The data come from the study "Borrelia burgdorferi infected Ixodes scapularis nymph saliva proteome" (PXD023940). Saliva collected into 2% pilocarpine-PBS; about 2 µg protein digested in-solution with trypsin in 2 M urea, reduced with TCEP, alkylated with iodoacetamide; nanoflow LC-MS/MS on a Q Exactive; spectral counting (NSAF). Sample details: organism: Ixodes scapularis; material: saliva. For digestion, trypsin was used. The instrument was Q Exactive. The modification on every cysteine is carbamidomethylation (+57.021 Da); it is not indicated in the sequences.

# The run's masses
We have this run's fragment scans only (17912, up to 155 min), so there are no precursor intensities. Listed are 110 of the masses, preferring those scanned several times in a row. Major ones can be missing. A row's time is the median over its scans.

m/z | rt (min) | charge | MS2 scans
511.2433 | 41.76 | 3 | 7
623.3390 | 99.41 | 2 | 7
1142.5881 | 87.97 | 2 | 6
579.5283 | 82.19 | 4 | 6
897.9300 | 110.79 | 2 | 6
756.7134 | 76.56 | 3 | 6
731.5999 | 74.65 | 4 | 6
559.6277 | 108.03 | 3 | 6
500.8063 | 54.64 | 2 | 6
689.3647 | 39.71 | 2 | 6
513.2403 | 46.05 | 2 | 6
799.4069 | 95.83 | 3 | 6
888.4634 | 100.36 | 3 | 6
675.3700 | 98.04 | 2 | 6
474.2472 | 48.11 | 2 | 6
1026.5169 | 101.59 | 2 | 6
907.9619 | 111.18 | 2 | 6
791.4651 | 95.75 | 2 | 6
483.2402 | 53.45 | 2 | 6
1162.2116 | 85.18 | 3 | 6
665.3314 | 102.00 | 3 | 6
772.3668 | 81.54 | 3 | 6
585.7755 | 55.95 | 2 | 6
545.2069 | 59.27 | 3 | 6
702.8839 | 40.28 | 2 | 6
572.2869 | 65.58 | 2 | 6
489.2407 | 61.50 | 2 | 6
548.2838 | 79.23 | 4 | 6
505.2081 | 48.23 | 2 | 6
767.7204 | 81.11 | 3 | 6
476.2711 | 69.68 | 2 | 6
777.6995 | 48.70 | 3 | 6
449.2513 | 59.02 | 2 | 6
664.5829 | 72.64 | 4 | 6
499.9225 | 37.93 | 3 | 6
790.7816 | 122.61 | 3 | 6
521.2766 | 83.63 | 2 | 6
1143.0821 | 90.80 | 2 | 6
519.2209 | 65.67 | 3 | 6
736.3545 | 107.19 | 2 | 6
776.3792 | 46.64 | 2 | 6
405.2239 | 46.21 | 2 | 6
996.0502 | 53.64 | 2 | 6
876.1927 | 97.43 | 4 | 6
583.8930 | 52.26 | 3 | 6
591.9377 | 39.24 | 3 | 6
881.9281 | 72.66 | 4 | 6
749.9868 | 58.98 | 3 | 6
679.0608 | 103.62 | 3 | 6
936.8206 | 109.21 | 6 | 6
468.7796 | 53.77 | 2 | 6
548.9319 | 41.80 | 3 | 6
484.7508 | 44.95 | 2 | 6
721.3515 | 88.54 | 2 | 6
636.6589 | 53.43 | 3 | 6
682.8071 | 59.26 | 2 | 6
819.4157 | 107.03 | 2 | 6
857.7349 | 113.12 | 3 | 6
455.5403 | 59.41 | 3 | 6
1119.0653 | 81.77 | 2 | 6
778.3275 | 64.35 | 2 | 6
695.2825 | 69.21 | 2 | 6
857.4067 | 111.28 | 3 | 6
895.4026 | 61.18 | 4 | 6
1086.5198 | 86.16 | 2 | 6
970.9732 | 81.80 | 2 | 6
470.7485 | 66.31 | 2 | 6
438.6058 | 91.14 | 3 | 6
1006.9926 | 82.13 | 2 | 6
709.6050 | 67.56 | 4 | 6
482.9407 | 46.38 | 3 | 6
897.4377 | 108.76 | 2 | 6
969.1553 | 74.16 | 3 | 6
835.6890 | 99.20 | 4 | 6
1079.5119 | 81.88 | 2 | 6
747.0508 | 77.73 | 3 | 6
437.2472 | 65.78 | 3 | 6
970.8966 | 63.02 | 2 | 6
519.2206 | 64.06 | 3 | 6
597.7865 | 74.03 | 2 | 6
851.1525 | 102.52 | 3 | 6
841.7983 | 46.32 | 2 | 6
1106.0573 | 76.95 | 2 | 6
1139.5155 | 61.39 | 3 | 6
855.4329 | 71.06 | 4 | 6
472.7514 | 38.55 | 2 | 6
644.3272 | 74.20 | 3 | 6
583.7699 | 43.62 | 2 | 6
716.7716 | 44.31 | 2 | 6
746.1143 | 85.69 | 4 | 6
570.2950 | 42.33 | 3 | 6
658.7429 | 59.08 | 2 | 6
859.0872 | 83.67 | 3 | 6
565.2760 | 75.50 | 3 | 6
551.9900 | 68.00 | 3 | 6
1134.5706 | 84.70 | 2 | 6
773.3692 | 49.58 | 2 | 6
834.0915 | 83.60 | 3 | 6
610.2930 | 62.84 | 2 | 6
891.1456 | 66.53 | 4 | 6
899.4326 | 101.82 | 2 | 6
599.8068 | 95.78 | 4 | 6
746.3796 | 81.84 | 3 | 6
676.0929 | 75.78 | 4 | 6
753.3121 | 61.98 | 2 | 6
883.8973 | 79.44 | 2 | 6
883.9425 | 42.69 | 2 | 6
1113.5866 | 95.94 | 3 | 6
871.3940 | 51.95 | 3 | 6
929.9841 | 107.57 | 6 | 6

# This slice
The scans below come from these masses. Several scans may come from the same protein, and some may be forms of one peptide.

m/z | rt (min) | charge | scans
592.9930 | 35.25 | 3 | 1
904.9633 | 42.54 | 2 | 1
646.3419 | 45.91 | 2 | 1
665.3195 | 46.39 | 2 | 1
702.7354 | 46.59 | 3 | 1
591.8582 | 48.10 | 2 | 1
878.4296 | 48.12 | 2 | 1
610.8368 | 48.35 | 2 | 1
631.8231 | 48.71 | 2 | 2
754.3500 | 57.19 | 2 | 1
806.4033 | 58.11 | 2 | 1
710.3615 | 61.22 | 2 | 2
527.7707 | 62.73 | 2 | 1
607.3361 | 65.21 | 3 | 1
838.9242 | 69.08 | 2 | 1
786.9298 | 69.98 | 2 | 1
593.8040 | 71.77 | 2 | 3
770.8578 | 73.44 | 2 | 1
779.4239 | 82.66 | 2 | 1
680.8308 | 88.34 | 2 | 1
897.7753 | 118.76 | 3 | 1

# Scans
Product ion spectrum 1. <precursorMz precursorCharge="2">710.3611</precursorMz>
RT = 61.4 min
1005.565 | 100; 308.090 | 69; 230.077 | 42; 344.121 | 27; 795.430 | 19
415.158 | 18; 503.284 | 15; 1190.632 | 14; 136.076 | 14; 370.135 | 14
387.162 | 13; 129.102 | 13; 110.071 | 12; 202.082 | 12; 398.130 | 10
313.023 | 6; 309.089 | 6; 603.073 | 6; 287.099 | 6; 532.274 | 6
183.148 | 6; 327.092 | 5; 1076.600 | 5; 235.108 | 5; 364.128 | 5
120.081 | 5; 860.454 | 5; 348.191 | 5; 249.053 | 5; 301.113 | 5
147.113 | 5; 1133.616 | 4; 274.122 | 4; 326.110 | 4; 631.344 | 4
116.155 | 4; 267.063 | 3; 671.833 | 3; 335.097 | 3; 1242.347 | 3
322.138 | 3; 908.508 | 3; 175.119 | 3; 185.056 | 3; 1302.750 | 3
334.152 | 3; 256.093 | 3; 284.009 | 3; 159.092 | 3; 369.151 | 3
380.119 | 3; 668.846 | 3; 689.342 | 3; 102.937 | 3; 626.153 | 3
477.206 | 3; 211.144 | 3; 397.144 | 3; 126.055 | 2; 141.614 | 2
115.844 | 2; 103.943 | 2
Peak assignments: y1 +K 147.113 | y7 795.430 | y8 +I 908.508 | y9 +P 1005.565 | y9^2 503.284 | y10 +A 1076.600 | y11 +G 1133.616 | y12 +G 1190.632 | b2 +ND 230.077 | b3 +G 287.099 | b4 +G 344.121 | b5 +A 415.158 | y1-18 129.102 | b4-18 326.110 | b4-17 327.092 | b5-18 397.144 | b5-17 398.130 | a2 202.082 | a5 387.162 | internal PI-28 183.148 | internal PI 211.144 | internal DGGA 301.113 | internal TGY 322.138 | internal PITGY 532.274 | internal PITGYV 631.344 | Imm-Y 136.076
Call: NDGGAPITGYVVEK
Confidence in the match: 0.99
Protein: a variant or close relative of Putative serine/threonine protein kinase (A0A4D5RZT7)

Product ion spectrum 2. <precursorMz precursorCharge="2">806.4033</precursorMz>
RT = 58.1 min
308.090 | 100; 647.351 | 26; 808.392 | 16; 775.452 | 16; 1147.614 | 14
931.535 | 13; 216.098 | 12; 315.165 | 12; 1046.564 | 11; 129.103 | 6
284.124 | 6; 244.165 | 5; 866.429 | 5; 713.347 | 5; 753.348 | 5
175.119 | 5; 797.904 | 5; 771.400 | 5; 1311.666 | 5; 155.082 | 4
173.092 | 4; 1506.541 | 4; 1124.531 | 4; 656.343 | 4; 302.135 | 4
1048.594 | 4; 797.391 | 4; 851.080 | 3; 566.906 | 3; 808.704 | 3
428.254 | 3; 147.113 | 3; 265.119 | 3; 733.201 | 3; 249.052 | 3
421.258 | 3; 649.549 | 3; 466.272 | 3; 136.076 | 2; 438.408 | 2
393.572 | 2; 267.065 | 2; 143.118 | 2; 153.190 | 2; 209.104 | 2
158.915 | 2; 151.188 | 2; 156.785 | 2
Peak assignments: y1 +R 175.119 | y3 +FV 421.258 | y5 +PE 647.351 | y6 +K 775.452 | y8 +GV 931.535 | y8^2 466.272 | y9 +D 1046.564 | y10 +T 1147.614 | b2 +AT 173.092 | b3 +E 302.135 | b2-18 155.082 | b3-18 284.124 | Imm-Y 136.076
Call: ATEYTDGVKPEFVR
Confidence in the match: 0.99
Protein: Putative serine/threonine protein kinase (A0A4D5RZT7)

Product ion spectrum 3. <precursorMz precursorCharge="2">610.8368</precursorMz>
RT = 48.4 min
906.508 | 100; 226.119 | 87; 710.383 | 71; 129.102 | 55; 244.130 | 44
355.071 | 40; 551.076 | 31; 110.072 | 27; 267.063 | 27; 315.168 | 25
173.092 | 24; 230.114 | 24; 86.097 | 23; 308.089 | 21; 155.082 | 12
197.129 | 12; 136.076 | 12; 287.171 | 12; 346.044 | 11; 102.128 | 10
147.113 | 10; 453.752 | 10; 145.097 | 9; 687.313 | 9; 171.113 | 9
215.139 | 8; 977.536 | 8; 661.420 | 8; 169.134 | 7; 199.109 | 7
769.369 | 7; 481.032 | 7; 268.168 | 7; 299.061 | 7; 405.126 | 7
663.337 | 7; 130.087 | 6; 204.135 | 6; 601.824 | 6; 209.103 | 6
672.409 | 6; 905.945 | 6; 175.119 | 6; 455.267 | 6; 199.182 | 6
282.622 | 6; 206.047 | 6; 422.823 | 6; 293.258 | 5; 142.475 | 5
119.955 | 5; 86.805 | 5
Peak assignments: y1 +K 147.113 | y6 710.383 | y8 +PV 906.508 | y8^2 453.752 | y9 +A 977.536 | b2 +AT 173.092 | b3 +A 244.130 | b4 +A 315.168 | y1-18 129.102 | y1-17 130.087 | b2-18 155.082 | b3-18 226.119 | a2 145.097 | a4 287.171 | precursor-18^2 601.824 | internal PV-28 169.134 | internal PV 197.129 | internal LT 215.139 | internal APV 268.168 | Imm-L/I 86.097 | Imm-H 110.072
Call: ATAAPVPDLTHK
Confidence in the match: 0.85
Protein: Putative serine/threonine protein kinase (A0A4D5RZT7)

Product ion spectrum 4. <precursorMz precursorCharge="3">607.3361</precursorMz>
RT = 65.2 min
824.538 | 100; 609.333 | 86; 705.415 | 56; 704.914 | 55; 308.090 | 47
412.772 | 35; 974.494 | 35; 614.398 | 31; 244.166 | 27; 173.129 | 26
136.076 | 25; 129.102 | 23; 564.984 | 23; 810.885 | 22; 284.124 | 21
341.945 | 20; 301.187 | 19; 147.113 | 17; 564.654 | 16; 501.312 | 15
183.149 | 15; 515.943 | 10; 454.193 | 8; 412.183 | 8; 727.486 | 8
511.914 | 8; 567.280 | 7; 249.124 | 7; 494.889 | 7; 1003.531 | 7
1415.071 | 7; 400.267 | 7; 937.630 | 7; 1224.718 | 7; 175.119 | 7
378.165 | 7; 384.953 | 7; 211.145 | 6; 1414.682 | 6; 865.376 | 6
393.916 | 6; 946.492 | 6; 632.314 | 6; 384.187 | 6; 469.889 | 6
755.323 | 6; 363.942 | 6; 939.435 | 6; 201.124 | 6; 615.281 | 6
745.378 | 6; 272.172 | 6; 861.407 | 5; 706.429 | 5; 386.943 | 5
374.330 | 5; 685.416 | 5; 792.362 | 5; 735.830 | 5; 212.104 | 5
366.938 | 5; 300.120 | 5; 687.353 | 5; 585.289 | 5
Peak assignments: y1 +R 175.119 | y2 +P 272.172 | y3 +K 400.267 | y4 +T 501.312 | y5 +I 614.398 | y6 +I 727.486 | y7 +P 824.538 | y7^2 412.772 | y8 +L 937.630 | y13^2 704.914 | y16^3 +PGE 564.654 | b5 412.183 | b10-18 865.376 | a5 384.187 | internal GPG 212.104 | internal PGE 284.124 | internal PSD 300.120 | internal PSDATL 585.289 | y16^3 13C 564.984 | y13^2 13C 705.415
Call: AGPGEPSDATLPIITKPR
Confidence in the match: 0.99
Protein: Putative serine/threonine protein kinase (A0A4D5RZT7)

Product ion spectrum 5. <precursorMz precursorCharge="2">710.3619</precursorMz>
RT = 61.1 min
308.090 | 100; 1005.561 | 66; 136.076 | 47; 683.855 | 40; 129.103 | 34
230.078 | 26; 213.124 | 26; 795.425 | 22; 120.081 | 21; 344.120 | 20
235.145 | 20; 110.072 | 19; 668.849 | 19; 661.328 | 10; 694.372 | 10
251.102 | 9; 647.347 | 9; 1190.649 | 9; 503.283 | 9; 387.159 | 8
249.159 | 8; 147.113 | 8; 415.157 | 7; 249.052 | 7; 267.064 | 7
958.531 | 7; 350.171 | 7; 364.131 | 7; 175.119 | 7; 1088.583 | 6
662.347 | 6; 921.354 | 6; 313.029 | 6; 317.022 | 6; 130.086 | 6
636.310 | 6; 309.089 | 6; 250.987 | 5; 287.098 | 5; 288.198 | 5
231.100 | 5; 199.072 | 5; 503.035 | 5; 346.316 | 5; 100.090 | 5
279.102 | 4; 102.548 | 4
The same precursor as scan 1 and at about the same time. Shared peaks include that scan's b3, b4, b5, y1, y7, y9, y9^2 and y12.
Peak assignments: y1 +K 147.113 | y6 694.372 | y7 +T 795.425 | y9 +PI 1005.561 | y9^2 503.283 | y12 +GGA 1190.649 | b2 +ND 230.078 | b3 +G 287.098 | b4 +G 344.120 | b5 +A 415.157 | y1-18 129.103 | y1-17 130.086 | Imm-Y 136.076
Call: NDGGAPITGYVVEK
Confidence in the match: 0.99
Protein: a variant or close relative of Putative serine/threonine protein kinase (A0A4D5RZT7)

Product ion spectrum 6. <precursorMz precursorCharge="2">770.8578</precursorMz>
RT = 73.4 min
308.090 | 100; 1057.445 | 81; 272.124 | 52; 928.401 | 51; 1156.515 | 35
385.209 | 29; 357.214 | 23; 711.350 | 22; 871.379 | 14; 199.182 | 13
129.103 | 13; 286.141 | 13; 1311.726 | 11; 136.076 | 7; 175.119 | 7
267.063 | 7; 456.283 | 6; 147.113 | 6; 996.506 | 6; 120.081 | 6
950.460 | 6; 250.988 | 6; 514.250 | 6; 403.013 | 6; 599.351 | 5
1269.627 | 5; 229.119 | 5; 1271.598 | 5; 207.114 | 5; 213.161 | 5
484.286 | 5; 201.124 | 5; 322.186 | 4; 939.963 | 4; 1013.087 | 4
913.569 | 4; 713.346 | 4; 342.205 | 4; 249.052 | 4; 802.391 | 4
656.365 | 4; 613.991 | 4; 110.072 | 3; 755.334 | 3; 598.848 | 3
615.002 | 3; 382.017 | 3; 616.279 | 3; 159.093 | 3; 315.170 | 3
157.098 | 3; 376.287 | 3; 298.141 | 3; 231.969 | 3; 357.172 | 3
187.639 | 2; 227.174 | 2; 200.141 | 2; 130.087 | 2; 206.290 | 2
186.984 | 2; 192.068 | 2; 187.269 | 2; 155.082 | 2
Peak assignments: y1 +R 175.119 | y2 +F 322.186 | y5 +PYE 711.350 | y6 +C 871.379 | y7 +G 928.401 | y8 +E 1057.445 | y9 +V 1156.515 | b2 +VG 157.098 | b3 +D 272.124 | b4 +L 385.209 | a2 129.103 | a4 357.214 | internal DL-28 201.124 | internal LV 213.161 | internal DL 229.119 | internal GDL 286.141 | internal LVE 342.205 | Imm-F 120.081 | Imm-Y 136.076
Call: VGDLVEGCPYEFR
Confidence in the match: 0.99
Protein: Putative serine/threonine protein kinase (A0A4D5RZT7)

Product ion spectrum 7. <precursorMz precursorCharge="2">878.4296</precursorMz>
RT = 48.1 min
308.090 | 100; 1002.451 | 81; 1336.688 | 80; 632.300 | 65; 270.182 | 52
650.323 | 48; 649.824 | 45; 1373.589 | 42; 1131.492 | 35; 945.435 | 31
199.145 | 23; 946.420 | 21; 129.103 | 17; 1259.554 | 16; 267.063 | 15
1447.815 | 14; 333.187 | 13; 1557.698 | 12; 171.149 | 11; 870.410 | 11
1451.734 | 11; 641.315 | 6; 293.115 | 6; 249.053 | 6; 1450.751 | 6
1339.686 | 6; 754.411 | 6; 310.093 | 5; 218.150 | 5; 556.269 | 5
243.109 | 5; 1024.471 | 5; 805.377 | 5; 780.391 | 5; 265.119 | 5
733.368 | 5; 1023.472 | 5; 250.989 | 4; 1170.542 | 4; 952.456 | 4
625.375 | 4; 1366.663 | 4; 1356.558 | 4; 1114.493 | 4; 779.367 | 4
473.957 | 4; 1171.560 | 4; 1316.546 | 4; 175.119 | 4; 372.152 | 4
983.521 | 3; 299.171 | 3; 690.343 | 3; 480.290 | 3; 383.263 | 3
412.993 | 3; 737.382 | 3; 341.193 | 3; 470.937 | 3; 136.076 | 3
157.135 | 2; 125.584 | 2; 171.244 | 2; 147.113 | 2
Peak assignments: y1 +R 175.119 | y3 +AS 333.187 | y6 +PSD 632.300 | y9 +PSE 945.435 | y10 +G 1002.451 | y11 +E 1131.492 | y12 +Q 1259.554 | y13 +N 1373.589 | y15 +AI 1557.698 | y15^2 779.367 | b2 +VV 199.145 | b3 +A 270.182 | b4 +I 383.263 | b6 +NQ 625.375 | b7 +E 754.411 | y13-17 1356.558 | b5-17 480.290 | b7-17 737.382 | a2 171.149 | internal NQ 243.109 | internal AIN 299.171 | internal NQE 372.152
Call: VVAINQEGPSEPSDASR
Confidence in the match: 0.99
Protein: a variant or close relative of Putative serine/threonine protein kinase (A0A4D5RZT7)

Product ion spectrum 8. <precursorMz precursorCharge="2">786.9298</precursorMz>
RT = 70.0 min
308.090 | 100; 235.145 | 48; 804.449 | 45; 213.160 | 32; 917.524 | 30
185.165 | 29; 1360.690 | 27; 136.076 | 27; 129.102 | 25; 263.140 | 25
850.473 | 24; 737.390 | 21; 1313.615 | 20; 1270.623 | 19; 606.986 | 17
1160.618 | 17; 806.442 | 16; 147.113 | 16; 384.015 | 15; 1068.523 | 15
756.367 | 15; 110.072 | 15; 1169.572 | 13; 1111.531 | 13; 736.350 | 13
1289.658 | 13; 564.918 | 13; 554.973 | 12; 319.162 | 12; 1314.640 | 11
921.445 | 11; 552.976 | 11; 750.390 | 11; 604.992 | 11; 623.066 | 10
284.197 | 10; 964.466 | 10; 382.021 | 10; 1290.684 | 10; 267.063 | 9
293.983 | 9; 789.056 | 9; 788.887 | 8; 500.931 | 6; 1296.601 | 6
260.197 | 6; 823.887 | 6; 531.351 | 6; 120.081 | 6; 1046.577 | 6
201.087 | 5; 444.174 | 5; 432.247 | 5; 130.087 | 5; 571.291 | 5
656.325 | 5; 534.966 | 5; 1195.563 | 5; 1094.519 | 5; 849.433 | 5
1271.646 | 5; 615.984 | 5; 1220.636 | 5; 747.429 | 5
Peak assignments: y1 +K 147.113 | y2 +I 260.197 | y5 +SAI 531.351 | y7 +TD 747.429 | y8 +G 804.449 | y9 +L 917.524 | y10 +E 1046.577 | y11 +N 1160.618 | y12 +E 1289.658 | y13 +A 1360.690 | b2 +LV 213.160 | b3 +A 284.197 | b6 +ENE 656.325 | y1-18 129.102 | y1-17 130.087 | y12-18 1271.646 | b11-18 1111.531 | a2 185.165 | internal AENE 444.174
Call: LVAENELGTDSAIIK
Confidence in the match: 0.99
Protein: Putative serine/threonine protein kinase (A0A4D5RZT7)

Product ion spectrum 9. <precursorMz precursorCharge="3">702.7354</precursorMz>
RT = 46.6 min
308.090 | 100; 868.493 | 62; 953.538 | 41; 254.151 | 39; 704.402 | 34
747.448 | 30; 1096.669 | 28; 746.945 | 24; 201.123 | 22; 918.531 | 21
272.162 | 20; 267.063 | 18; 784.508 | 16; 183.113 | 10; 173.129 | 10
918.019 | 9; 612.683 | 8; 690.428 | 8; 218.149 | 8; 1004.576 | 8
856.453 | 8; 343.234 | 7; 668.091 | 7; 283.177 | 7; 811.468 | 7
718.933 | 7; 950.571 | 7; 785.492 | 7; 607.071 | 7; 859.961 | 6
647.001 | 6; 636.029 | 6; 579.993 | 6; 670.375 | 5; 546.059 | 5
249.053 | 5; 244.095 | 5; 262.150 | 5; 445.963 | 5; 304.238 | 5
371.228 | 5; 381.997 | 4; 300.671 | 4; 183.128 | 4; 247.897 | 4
Peak assignments: y2 +AK 218.149 | y11 1096.669 | y16^2 746.945 | y17^2 +E 811.468 | y18^2 +N 868.493 | y19^2 +V 918.019 | y20^2 +A 953.538 | y20^3 636.029 | b2 +VT 201.123 | b3 +A 272.162 | b4 +V 371.228 | b2-18 183.113 | b3-18 254.151 | a2 173.129 | a4 343.234 | internal NE 244.095 | internal PGK 283.177 | y16^2 13C 747.448
Call: VTAVNEGGPGKPSKPSALVVAK
Confidence in the match: 0.90
Protein: Putative serine/threonine protein kinase (A0A4D5RZT7)

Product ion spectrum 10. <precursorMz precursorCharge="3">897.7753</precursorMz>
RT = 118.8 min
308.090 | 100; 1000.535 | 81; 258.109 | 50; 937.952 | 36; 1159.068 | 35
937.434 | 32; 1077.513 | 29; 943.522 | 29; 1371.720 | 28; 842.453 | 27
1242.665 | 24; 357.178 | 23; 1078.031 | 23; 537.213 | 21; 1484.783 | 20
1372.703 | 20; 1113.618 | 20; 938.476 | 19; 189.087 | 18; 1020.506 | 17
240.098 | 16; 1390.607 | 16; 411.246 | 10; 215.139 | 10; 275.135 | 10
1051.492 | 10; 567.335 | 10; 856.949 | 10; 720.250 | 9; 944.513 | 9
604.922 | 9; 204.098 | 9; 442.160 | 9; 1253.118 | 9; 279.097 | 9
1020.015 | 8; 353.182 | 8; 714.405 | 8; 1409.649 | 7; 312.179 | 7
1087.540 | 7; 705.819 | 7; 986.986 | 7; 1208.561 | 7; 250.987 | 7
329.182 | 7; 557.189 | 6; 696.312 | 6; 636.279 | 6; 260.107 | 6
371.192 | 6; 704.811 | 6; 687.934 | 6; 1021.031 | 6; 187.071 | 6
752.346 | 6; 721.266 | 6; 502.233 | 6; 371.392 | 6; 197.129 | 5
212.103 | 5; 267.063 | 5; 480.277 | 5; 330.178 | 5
Peak assignments: y2 +HR 312.179 | y3 +V 411.246 | y5 +GV 567.335 | y6 +F 714.405 | y8 +GA 842.453 | y9 +T 943.522 | y10 +G 1000.535 | y11 +I 1113.618 | y12 +E 1242.665 | y13 +E 1371.720 | y14 +L 1484.783 | y16^2 +DI 856.949 | y17^2 +Y 938.476 | y18^2 +Y 1020.015 | y19^2 +D 1077.513 | y20^2 +Y 1159.068 | b2 +TS 189.087 | b3-18 258.109 | b4-18 357.178 | internal YD 279.097 | internal IGTG 329.182 | internal YDY 442.160 | internal DYYD 557.189
Call: TSSVYDYYDILEEIGTGAFGVVHR
Confidence in the match: 0.90
Protein: Putative serine/threonine protein kinase (A0A4D5RZT7)

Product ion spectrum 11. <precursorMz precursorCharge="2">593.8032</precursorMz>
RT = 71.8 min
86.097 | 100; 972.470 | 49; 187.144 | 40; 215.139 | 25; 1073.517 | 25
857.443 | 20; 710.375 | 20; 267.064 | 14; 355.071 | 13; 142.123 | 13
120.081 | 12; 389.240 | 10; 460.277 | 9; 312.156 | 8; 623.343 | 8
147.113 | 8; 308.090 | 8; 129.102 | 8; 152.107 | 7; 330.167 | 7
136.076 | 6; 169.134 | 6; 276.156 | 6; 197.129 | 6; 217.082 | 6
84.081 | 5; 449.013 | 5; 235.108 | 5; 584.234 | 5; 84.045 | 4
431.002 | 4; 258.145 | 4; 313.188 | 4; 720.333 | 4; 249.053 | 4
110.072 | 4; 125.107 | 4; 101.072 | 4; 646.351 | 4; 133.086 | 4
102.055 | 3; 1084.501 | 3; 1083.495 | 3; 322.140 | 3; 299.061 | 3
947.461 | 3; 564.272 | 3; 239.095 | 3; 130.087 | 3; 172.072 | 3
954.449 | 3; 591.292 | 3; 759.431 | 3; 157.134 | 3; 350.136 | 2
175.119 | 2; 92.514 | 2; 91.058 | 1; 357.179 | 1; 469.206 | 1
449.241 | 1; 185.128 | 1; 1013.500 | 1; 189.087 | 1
Peak assignments: y1 +K 147.113 | y2 +E 276.156 | y3 +L 389.240 | y4 +A 460.277 | y5 +Y 623.343 | y6 +S 710.375 | y7 +F 857.443 | y8 +D 972.470 | y9 +T 1073.517 | b2 +LT 215.139 | b3 +D 330.167 | b5 +FS 564.272 | y1-18 129.102 | y1-17 130.087 | y2-18 258.145 | b2-18 197.129 | b3-18 312.156 | a2 187.144 | internal AL-28 157.134 | internal AL 185.128 | internal TD-28 189.087 | internal TD 217.082 | internal FS 235.108 | internal SYA 322.140 | internal DFS 350.136 | internal FSYA 469.206 | Imm-E-18 84.045 | Imm-K-17 84.081 | Imm-L/I 86.097 | Imm-E 102.055 | Imm-F 120.081 | Imm-Y 136.076
Call: LTDFSYALEK
Confidence in the match: 0.99
Protein: Putative vitellogenin-b (A0A4D5RKK6)

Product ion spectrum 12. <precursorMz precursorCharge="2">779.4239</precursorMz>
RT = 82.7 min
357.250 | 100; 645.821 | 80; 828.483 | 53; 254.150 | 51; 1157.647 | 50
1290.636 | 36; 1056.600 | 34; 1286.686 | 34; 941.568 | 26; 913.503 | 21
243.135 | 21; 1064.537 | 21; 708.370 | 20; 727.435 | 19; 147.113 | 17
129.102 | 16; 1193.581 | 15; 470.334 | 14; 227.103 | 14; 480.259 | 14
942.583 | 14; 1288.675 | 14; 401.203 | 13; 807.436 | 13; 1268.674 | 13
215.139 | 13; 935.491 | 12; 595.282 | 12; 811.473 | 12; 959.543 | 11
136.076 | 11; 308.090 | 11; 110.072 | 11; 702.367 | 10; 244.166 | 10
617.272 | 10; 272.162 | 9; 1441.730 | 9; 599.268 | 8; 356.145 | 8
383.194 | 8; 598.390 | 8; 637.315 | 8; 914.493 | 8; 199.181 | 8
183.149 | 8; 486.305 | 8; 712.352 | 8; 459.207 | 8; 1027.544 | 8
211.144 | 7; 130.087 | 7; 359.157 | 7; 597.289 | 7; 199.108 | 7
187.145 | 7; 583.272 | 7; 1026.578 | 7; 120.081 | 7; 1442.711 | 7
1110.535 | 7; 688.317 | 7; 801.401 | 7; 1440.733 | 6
Peak assignments: y1 +K 147.113 | y3 +PL 357.250 | y4 +I 470.334 | y5 +Q 598.390 | y6 +E 727.435 | y7 +T 828.483 | y8 +I 941.568 | y9 +D 1056.600 | y10 +T 1157.647 | y11 +E 1286.686 | b3 +GTI 272.162 | b4 +E 401.203 | b6 +TD 617.272 | y1-18 129.102 | y1-17 130.087 | y11-18 1268.674 | b3-18 254.150 | b4-18 383.194 | b6-18 599.268 | b7-18 712.352 | a3 244.166 | internal IP-28 183.149 | internal TI-28 187.145 | internal IP 211.144 | internal TI 215.139 | internal IE 243.135 | internal TEQ 359.157 | internal IETD 459.207
Call: GTIETDITEQIPLK
Confidence in the match: 0.99
Protein: Putative vitellogenin-b (A0A4D5RKK6)

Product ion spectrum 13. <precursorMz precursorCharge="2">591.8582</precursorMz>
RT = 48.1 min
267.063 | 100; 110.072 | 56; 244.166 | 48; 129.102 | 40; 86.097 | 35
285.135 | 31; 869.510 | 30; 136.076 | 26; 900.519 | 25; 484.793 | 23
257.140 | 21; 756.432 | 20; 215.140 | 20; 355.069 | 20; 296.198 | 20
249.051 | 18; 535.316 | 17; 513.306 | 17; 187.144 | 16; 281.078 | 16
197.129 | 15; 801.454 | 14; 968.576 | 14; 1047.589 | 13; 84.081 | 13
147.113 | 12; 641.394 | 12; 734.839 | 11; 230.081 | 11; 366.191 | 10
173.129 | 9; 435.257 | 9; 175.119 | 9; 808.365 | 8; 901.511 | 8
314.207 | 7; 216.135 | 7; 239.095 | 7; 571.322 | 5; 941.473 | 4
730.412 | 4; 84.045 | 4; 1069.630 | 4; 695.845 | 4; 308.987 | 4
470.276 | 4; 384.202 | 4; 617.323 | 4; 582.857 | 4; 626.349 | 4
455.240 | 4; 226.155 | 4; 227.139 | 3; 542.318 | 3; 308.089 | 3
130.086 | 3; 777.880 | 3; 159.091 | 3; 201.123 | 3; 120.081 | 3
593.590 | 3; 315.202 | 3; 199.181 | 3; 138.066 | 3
Peak assignments: y1 +K 147.113 | y2 +P 244.166 | y3 +A 315.202 | y5 +PT 513.306 | y6 +K 641.394 | y7 +D 756.432 | y8 +L 869.510 | y8^2 435.257 | y9 +V 968.576 | y9^2 484.793 | y10 +T 1069.630 | y10^2 535.316 | b2 +LT 215.140 | b3 +V 314.207 | b5 +LD 542.318 | b9^2 470.276 | y1-18 129.102 | y1-17 130.086 | y2-18 226.155 | y2-17 227.139 | b2-18 197.129 | b3-18 296.198 | a2 187.144 | precursor-18^2 582.857 | Imm-K-17 84.081 | Imm-L/I 86.097
Call: LTVLDKPTAPK
Confidence in the match: 0.99
Protein: a variant or close relative of Putative serine/threonine protein kinase (A0A4D5RZT7)

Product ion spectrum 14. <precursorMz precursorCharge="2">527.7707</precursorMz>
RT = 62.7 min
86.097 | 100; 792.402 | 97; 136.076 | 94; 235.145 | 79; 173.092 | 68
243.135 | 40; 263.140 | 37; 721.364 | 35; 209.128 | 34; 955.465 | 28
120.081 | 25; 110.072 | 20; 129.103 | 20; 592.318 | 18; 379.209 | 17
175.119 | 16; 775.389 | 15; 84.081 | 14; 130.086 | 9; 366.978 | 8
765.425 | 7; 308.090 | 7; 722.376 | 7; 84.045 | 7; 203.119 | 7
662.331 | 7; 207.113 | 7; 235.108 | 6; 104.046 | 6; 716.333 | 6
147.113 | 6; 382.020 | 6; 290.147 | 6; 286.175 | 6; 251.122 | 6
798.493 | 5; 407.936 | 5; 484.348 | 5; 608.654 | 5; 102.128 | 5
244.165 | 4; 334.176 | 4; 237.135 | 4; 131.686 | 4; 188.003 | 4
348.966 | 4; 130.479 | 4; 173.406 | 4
Peak assignments: y1 +R 175.119 | y3 +FG 379.209 | y5 +NV 592.318 | y6 +E 721.364 | y7 +A 792.402 | y8 +Y 955.465 | b2 +VY 263.140 | b3 +A 334.176 | a2 235.145 | internal YA-28 207.113 | internal YA 235.108 | Imm-E-18 84.045 | Imm-F 120.081 | Imm-Y 136.076
Call: VYAENVFGR
Confidence in the match: 0.99
Protein: Putative serine/threonine protein kinase (A0A4D5RZT7)

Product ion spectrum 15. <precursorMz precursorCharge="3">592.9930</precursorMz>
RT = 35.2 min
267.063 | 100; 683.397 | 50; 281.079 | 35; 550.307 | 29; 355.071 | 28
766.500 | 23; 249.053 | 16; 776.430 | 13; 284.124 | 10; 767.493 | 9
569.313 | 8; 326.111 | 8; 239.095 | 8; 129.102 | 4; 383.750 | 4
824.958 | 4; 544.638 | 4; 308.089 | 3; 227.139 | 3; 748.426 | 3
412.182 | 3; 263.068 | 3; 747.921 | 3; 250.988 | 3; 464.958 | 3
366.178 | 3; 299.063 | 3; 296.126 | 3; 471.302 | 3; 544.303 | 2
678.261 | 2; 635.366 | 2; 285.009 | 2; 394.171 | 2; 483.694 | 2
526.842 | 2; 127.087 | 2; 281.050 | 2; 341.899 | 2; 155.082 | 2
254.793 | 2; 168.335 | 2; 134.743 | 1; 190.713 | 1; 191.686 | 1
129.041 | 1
Peak assignments: y4 471.302 | y7 +PVV 766.500 | y7^2 383.750 | y10^2 +ASK 526.842 | y13^2 +PSE 683.397 | y14^2 +E 747.921 | y15^2 +G 776.430 | y16^2 +P 824.958 | y16^3 550.307 | y17^3 +G 569.313 | b5 412.182 | b5-18 394.171 | internal PGE 284.124 | y14^2 13C 748.426
Call: AGPGEPSEASKPVVAKPR
Confidence in the match: 0.90
Protein: Putative serine/threonine protein kinase (A0A4D5RZT7)

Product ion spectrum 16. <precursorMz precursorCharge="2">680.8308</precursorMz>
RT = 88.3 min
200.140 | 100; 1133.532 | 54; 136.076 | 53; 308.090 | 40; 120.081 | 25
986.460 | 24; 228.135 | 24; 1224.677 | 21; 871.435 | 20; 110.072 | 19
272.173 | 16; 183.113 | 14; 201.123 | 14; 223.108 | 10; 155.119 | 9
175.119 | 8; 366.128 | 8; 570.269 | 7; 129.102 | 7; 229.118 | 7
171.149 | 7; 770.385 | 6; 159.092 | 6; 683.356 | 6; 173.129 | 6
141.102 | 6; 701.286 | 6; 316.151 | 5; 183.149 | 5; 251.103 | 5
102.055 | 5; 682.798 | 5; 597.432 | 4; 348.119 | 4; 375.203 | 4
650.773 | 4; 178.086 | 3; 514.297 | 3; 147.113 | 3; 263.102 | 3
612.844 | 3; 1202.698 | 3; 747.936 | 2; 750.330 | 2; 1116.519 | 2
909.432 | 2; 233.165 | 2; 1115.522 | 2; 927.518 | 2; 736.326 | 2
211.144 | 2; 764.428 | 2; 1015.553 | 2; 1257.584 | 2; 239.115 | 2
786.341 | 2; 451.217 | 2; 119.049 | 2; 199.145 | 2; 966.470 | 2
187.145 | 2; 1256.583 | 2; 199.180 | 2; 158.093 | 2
Peak assignments: y1 +R 175.119 | y4 +TMY 570.269 | y5 +L 683.356 | y6 +S 770.385 | y7 +T 871.435 | y8 +D 986.460 | y9 +F 1133.532 | b2 +NI 228.135 | b3 +F 375.203 | y1-17 158.093 | y9-18 1115.522 | a2 200.140 | internal SL-28 173.129 | internal SL-18 183.113 | internal SL 201.123 | internal FD 263.102 | Imm-F 120.081 | Imm-Y 136.076 | y9-18 13C 1116.519
Call: NIFDTSLTMYR
Confidence in the match: 0.99
Protein: Putative vitellogenin-b (A0A4D5RKK6)

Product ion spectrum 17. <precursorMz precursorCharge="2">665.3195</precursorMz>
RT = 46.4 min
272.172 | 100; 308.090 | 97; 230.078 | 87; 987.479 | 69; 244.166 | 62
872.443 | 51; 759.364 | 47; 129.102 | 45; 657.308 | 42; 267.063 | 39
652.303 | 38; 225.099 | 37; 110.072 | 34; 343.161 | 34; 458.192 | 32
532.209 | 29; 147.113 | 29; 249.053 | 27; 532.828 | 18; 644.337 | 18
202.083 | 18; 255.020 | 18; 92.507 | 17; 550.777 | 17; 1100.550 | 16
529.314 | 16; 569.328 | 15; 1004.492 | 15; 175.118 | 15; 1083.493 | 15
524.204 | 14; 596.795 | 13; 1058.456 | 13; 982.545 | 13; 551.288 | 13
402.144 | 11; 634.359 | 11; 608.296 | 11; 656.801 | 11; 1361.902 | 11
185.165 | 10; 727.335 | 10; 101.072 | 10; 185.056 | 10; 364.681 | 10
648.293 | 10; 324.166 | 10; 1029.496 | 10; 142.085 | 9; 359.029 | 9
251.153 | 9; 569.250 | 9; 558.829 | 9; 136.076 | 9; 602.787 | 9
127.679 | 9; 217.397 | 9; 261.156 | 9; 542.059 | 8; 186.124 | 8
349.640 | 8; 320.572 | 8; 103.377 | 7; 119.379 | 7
Peak assignments: y1 +R 175.118 | y2 +P 272.172 | y4 +KE 529.314 | y5 +D 644.337 | y6 +D 759.364 | y7 +L 872.443 | y8 +D 987.479 | y9 +L 1100.550 | y9^2 550.777 | y10^2 +D 608.296 | b2 +ND 230.078 | b3 +L 343.161 | b4 +D 458.192 | b9 1058.456 | b10-18^2 569.250 | a2 202.083 | precursor-17^2 656.801
Call: NDLDLDDKEPR
Confidence in the match: 0.99
Protein: Putative serine/threonine protein kinase (A0A4D5RZT7)

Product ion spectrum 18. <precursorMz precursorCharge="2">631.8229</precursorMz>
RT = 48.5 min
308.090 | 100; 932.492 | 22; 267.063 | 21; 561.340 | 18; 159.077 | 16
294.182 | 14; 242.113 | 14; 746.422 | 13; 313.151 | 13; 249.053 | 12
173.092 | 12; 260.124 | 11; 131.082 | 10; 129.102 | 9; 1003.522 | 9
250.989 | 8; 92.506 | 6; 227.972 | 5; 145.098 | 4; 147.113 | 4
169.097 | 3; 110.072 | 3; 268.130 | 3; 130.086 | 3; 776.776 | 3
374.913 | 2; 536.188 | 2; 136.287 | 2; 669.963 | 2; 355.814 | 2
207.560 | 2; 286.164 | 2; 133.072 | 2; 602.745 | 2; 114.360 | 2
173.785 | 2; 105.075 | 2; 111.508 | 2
Peak assignments: y1 +K 147.113 | y2 +F 294.182 | y5 +PAV 561.340 | y7 +GQ 746.422 | y9 +GE 932.492 | y10 +A 1003.522 | b2 +SA 159.077 | b3 +T 260.124 | y1-18 129.102 | y1-17 130.086 | b3-18 242.113 | b4-18 313.151 | a2 131.082 | internal AT-28 145.098 | internal PA 169.097 | internal AT 173.092
Call: SATAGEGQPAVFK
Confidence in the match: 0.99
Protein: Putative serine/threonine protein kinase (A0A4D5RZT7)

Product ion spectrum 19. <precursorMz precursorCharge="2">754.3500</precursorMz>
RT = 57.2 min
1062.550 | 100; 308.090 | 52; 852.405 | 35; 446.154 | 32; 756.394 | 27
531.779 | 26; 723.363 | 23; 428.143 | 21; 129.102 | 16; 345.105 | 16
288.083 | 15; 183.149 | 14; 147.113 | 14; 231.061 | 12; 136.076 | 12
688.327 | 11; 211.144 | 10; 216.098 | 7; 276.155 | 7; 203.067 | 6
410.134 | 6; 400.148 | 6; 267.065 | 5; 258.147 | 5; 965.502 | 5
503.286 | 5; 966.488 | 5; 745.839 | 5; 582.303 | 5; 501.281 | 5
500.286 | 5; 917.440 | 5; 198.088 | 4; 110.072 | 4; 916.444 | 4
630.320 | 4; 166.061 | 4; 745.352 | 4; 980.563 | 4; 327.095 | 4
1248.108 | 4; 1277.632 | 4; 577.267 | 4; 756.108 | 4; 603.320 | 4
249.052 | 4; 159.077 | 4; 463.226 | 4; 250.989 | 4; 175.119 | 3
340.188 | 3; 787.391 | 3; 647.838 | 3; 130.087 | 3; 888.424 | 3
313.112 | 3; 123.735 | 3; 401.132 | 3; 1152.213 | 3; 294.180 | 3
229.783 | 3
Peak assignments: y1 +K 147.113 | y2 +E 276.155 | y4 +QV 503.286 | y6 +GY 723.363 | y7 +E 852.405 | y8 +I 965.502 | y9 +P 1062.550 | y9^2 531.779 | y10^2 +T 582.303 | y12 +GG 1277.632 | b2 +DD 231.061 | b3 +G 288.083 | b4 +G 345.105 | b5 +T 446.154 | y1-18 129.102 | y1-17 130.087 | y2-18 258.147 | y12-18^2 630.320 | y13-17^2 688.327 | b4-18 327.095 | b5-18 428.143 | a2 203.067 | precursor-18^2 745.352 | precursor-17^2 745.839 | internal GT 159.077 | internal PI-28 183.149 | internal GGT-18 198.088 | internal PI 211.144 | internal GGT 216.098 | internal PIE 340.188 | Imm-Y 136.076
Call: DDGGTPIEGYQVEK
Confidence in the match: 0.99
Protein: a variant or close relative of Putative serine/threonine protein kinase (A0A4D5RZT7)

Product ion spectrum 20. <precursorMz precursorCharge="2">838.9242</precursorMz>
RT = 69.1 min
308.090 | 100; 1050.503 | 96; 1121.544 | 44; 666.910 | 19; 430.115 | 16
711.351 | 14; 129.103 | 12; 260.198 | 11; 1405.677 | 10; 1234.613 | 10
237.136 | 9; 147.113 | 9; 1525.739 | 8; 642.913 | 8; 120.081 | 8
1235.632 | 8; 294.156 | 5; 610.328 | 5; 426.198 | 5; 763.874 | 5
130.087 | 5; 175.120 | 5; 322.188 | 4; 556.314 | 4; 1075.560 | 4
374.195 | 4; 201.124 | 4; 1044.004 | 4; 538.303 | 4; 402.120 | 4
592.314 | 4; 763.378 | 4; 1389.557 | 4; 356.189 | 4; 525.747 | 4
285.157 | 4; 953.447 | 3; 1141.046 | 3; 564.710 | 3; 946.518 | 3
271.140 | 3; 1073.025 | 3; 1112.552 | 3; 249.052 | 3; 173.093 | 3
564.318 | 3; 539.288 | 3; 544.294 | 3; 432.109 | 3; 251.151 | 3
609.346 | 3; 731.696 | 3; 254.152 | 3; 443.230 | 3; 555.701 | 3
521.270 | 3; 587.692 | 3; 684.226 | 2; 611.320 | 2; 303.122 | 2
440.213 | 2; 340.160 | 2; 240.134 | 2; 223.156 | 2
Peak assignments: y1 +R 175.120 | y2 +F 322.188 | y5 +PYE 711.351 | y7 +NQ 953.447 | y8 +P 1050.503 | y8^2 525.747 | y9 +A 1121.544 | y10 +L 1234.613 | y12 +GN 1405.677 | b2 +AT 173.093 | b5 +VGN 443.230 | b6 +L 556.314 | b3-18 254.152 | b5-17 426.198 | b6-18 538.303 | b6-17 539.288 | b7-18 609.346 | b7-17 610.328 | internal TV 201.124 | internal VGN 271.140 | internal GNL 285.157 | internal PNQ 340.160 | Imm-F 120.081
Call: ATVGNLAPNQPYEFR
Confidence in the match: 0.99
Protein: Putative serine/threonine protein kinase (A0A4D5RZT7)

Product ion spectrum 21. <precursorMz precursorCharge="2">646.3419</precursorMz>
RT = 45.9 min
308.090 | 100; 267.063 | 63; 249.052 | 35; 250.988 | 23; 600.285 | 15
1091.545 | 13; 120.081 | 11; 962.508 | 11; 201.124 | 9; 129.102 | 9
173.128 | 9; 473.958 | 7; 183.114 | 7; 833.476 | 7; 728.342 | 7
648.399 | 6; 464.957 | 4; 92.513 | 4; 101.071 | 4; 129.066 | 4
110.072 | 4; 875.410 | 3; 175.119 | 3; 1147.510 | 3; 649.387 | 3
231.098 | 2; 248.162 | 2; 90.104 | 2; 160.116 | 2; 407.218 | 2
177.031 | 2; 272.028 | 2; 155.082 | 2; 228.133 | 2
Peak assignments: y2 +TK 248.162 | y6 648.399 | y8 +NA 833.476 | y9 +E 962.508 | y10 +E 1091.545 | b2 +VT 201.124 | y1-18 129.102 | b2-18 183.114 | a2 173.128
Call: VTEENASLTVTK
Confidence in the match: 0.90
Protein: Putative serine/threonine protein kinase (A0A4D5RZT7)

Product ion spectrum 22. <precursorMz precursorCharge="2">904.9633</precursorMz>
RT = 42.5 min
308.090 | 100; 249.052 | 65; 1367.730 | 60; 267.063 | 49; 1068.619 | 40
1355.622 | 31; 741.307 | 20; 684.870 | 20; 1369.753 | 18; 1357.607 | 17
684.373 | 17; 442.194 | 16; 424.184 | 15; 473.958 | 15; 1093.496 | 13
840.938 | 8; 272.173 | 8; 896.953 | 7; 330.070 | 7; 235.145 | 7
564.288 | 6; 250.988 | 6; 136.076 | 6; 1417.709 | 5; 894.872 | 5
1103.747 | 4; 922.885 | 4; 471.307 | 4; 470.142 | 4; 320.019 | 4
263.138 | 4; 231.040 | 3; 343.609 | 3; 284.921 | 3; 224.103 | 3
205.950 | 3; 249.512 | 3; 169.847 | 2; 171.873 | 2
Peak assignments: y2 +PR 272.173 | y4 +AK 471.307 | y10 1068.619 | y13 +PSD 1367.730 | y13^2 684.373 | y16^2 +PSE 840.938 | b5 442.194 | b8 +PSD 741.307 | b5-18 424.184 | y13^2 13C 684.870
Call: AGPSEPSDPSQSVVAKPR
Confidence in the match: 0.90
Protein: Putative serine/threonine protein kinase (A0A4D5RZT7)

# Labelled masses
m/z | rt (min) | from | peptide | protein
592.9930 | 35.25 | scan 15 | AGPGEPSEASKPVVAKPR | Putative serine/threonine protein kinase (A0A4D5RZT7)
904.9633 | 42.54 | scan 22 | AGPSEPSDPSQSVVAKPR | Putative serine/threonine protein kinase (A0A4D5RZT7)
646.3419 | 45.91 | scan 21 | VTEENASLTVTK | Putative serine/threonine protein kinase (A0A4D5RZT7)
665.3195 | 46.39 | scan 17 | NDLDLDDKEPR | Putative serine/threonine protein kinase (A0A4D5RZT7)
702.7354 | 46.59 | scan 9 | VTAVNEGGPGKPSKPSALVVAK | Putative serine/threonine protein kinase (A0A4D5RZT7)
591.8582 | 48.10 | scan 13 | LTVLDKPTAPK | a variant or close relative of Putative serine/threonine protein kinase (A0A4D5RZT7)
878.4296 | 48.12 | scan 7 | VVAINQEGPSEPSDASR | a variant or close relative of Putative serine/threonine protein kinase (A0A4D5RZT7)
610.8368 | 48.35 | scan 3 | ATAAPVPDLTHK | Putative serine/threonine protein kinase (A0A4D5RZT7)
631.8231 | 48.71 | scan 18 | SATAGEGQPAVFK | Putative serine/threonine protein kinase (A0A4D5RZT7)
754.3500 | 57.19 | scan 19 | DDGGTPIEGYQVEK | a variant or close relative of Putative serine/threonine protein kinase (A0A4D5RZT7)
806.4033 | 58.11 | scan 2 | ATEYTDGVKPEFVR | Putative serine/threonine protein kinase (A0A4D5RZT7)
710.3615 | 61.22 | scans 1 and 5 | NDGGAPITGYVVEK | a variant or close relative of Putative serine/threonine protein kinase (A0A4D5RZT7)
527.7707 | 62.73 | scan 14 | VYAENVFGR | Putative serine/threonine protein kinase (A0A4D5RZT7)
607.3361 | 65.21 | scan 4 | AGPGEPSDATLPIITKPR | Putative serine/threonine protein kinase (A0A4D5RZT7)
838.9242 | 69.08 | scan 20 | ATVGNLAPNQPYEFR | Putative serine/threonine protein kinase (A0A4D5RZT7)
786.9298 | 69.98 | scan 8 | LVAENELGTDSAIIK | Putative serine/threonine protein kinase (A0A4D5RZT7)
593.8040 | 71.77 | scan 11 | LTDFSYALEK | Putative vitellogenin-b (A0A4D5RKK6)
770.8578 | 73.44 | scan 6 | VGDLVEGCPYEFR | Putative serine/threonine protein kinase (A0A4D5RZT7)
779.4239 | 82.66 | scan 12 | GTIETDITEQIPLK | Putative vitellogenin-b (A0A4D5RKK6)
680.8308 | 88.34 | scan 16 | NIFDTSLTMYR | Putative vitellogenin-b (A0A4D5RKK6)
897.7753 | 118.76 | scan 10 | TSSVYDYYDILEEIGTGAFGVVHR | Putative serine/threonine protein kinase (A0A4D5RZT7)

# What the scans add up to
- Scans 1, 2, 3, 4, 5, 6, 7, 8, 9, 10, 13, 14, 15, 17, 18, 19, 20, 21 and 22: 18 peptides of Putative serine/threonine protein kinase (A0A4D5RZT7) or of its close relatives.
- Scans 11, 12 and 16: 3 peptides of Putative vitellogenin-b (A0A4D5RKK6). These scans cover residues 73-86, 128-138 and 268-277 of its 461 residues.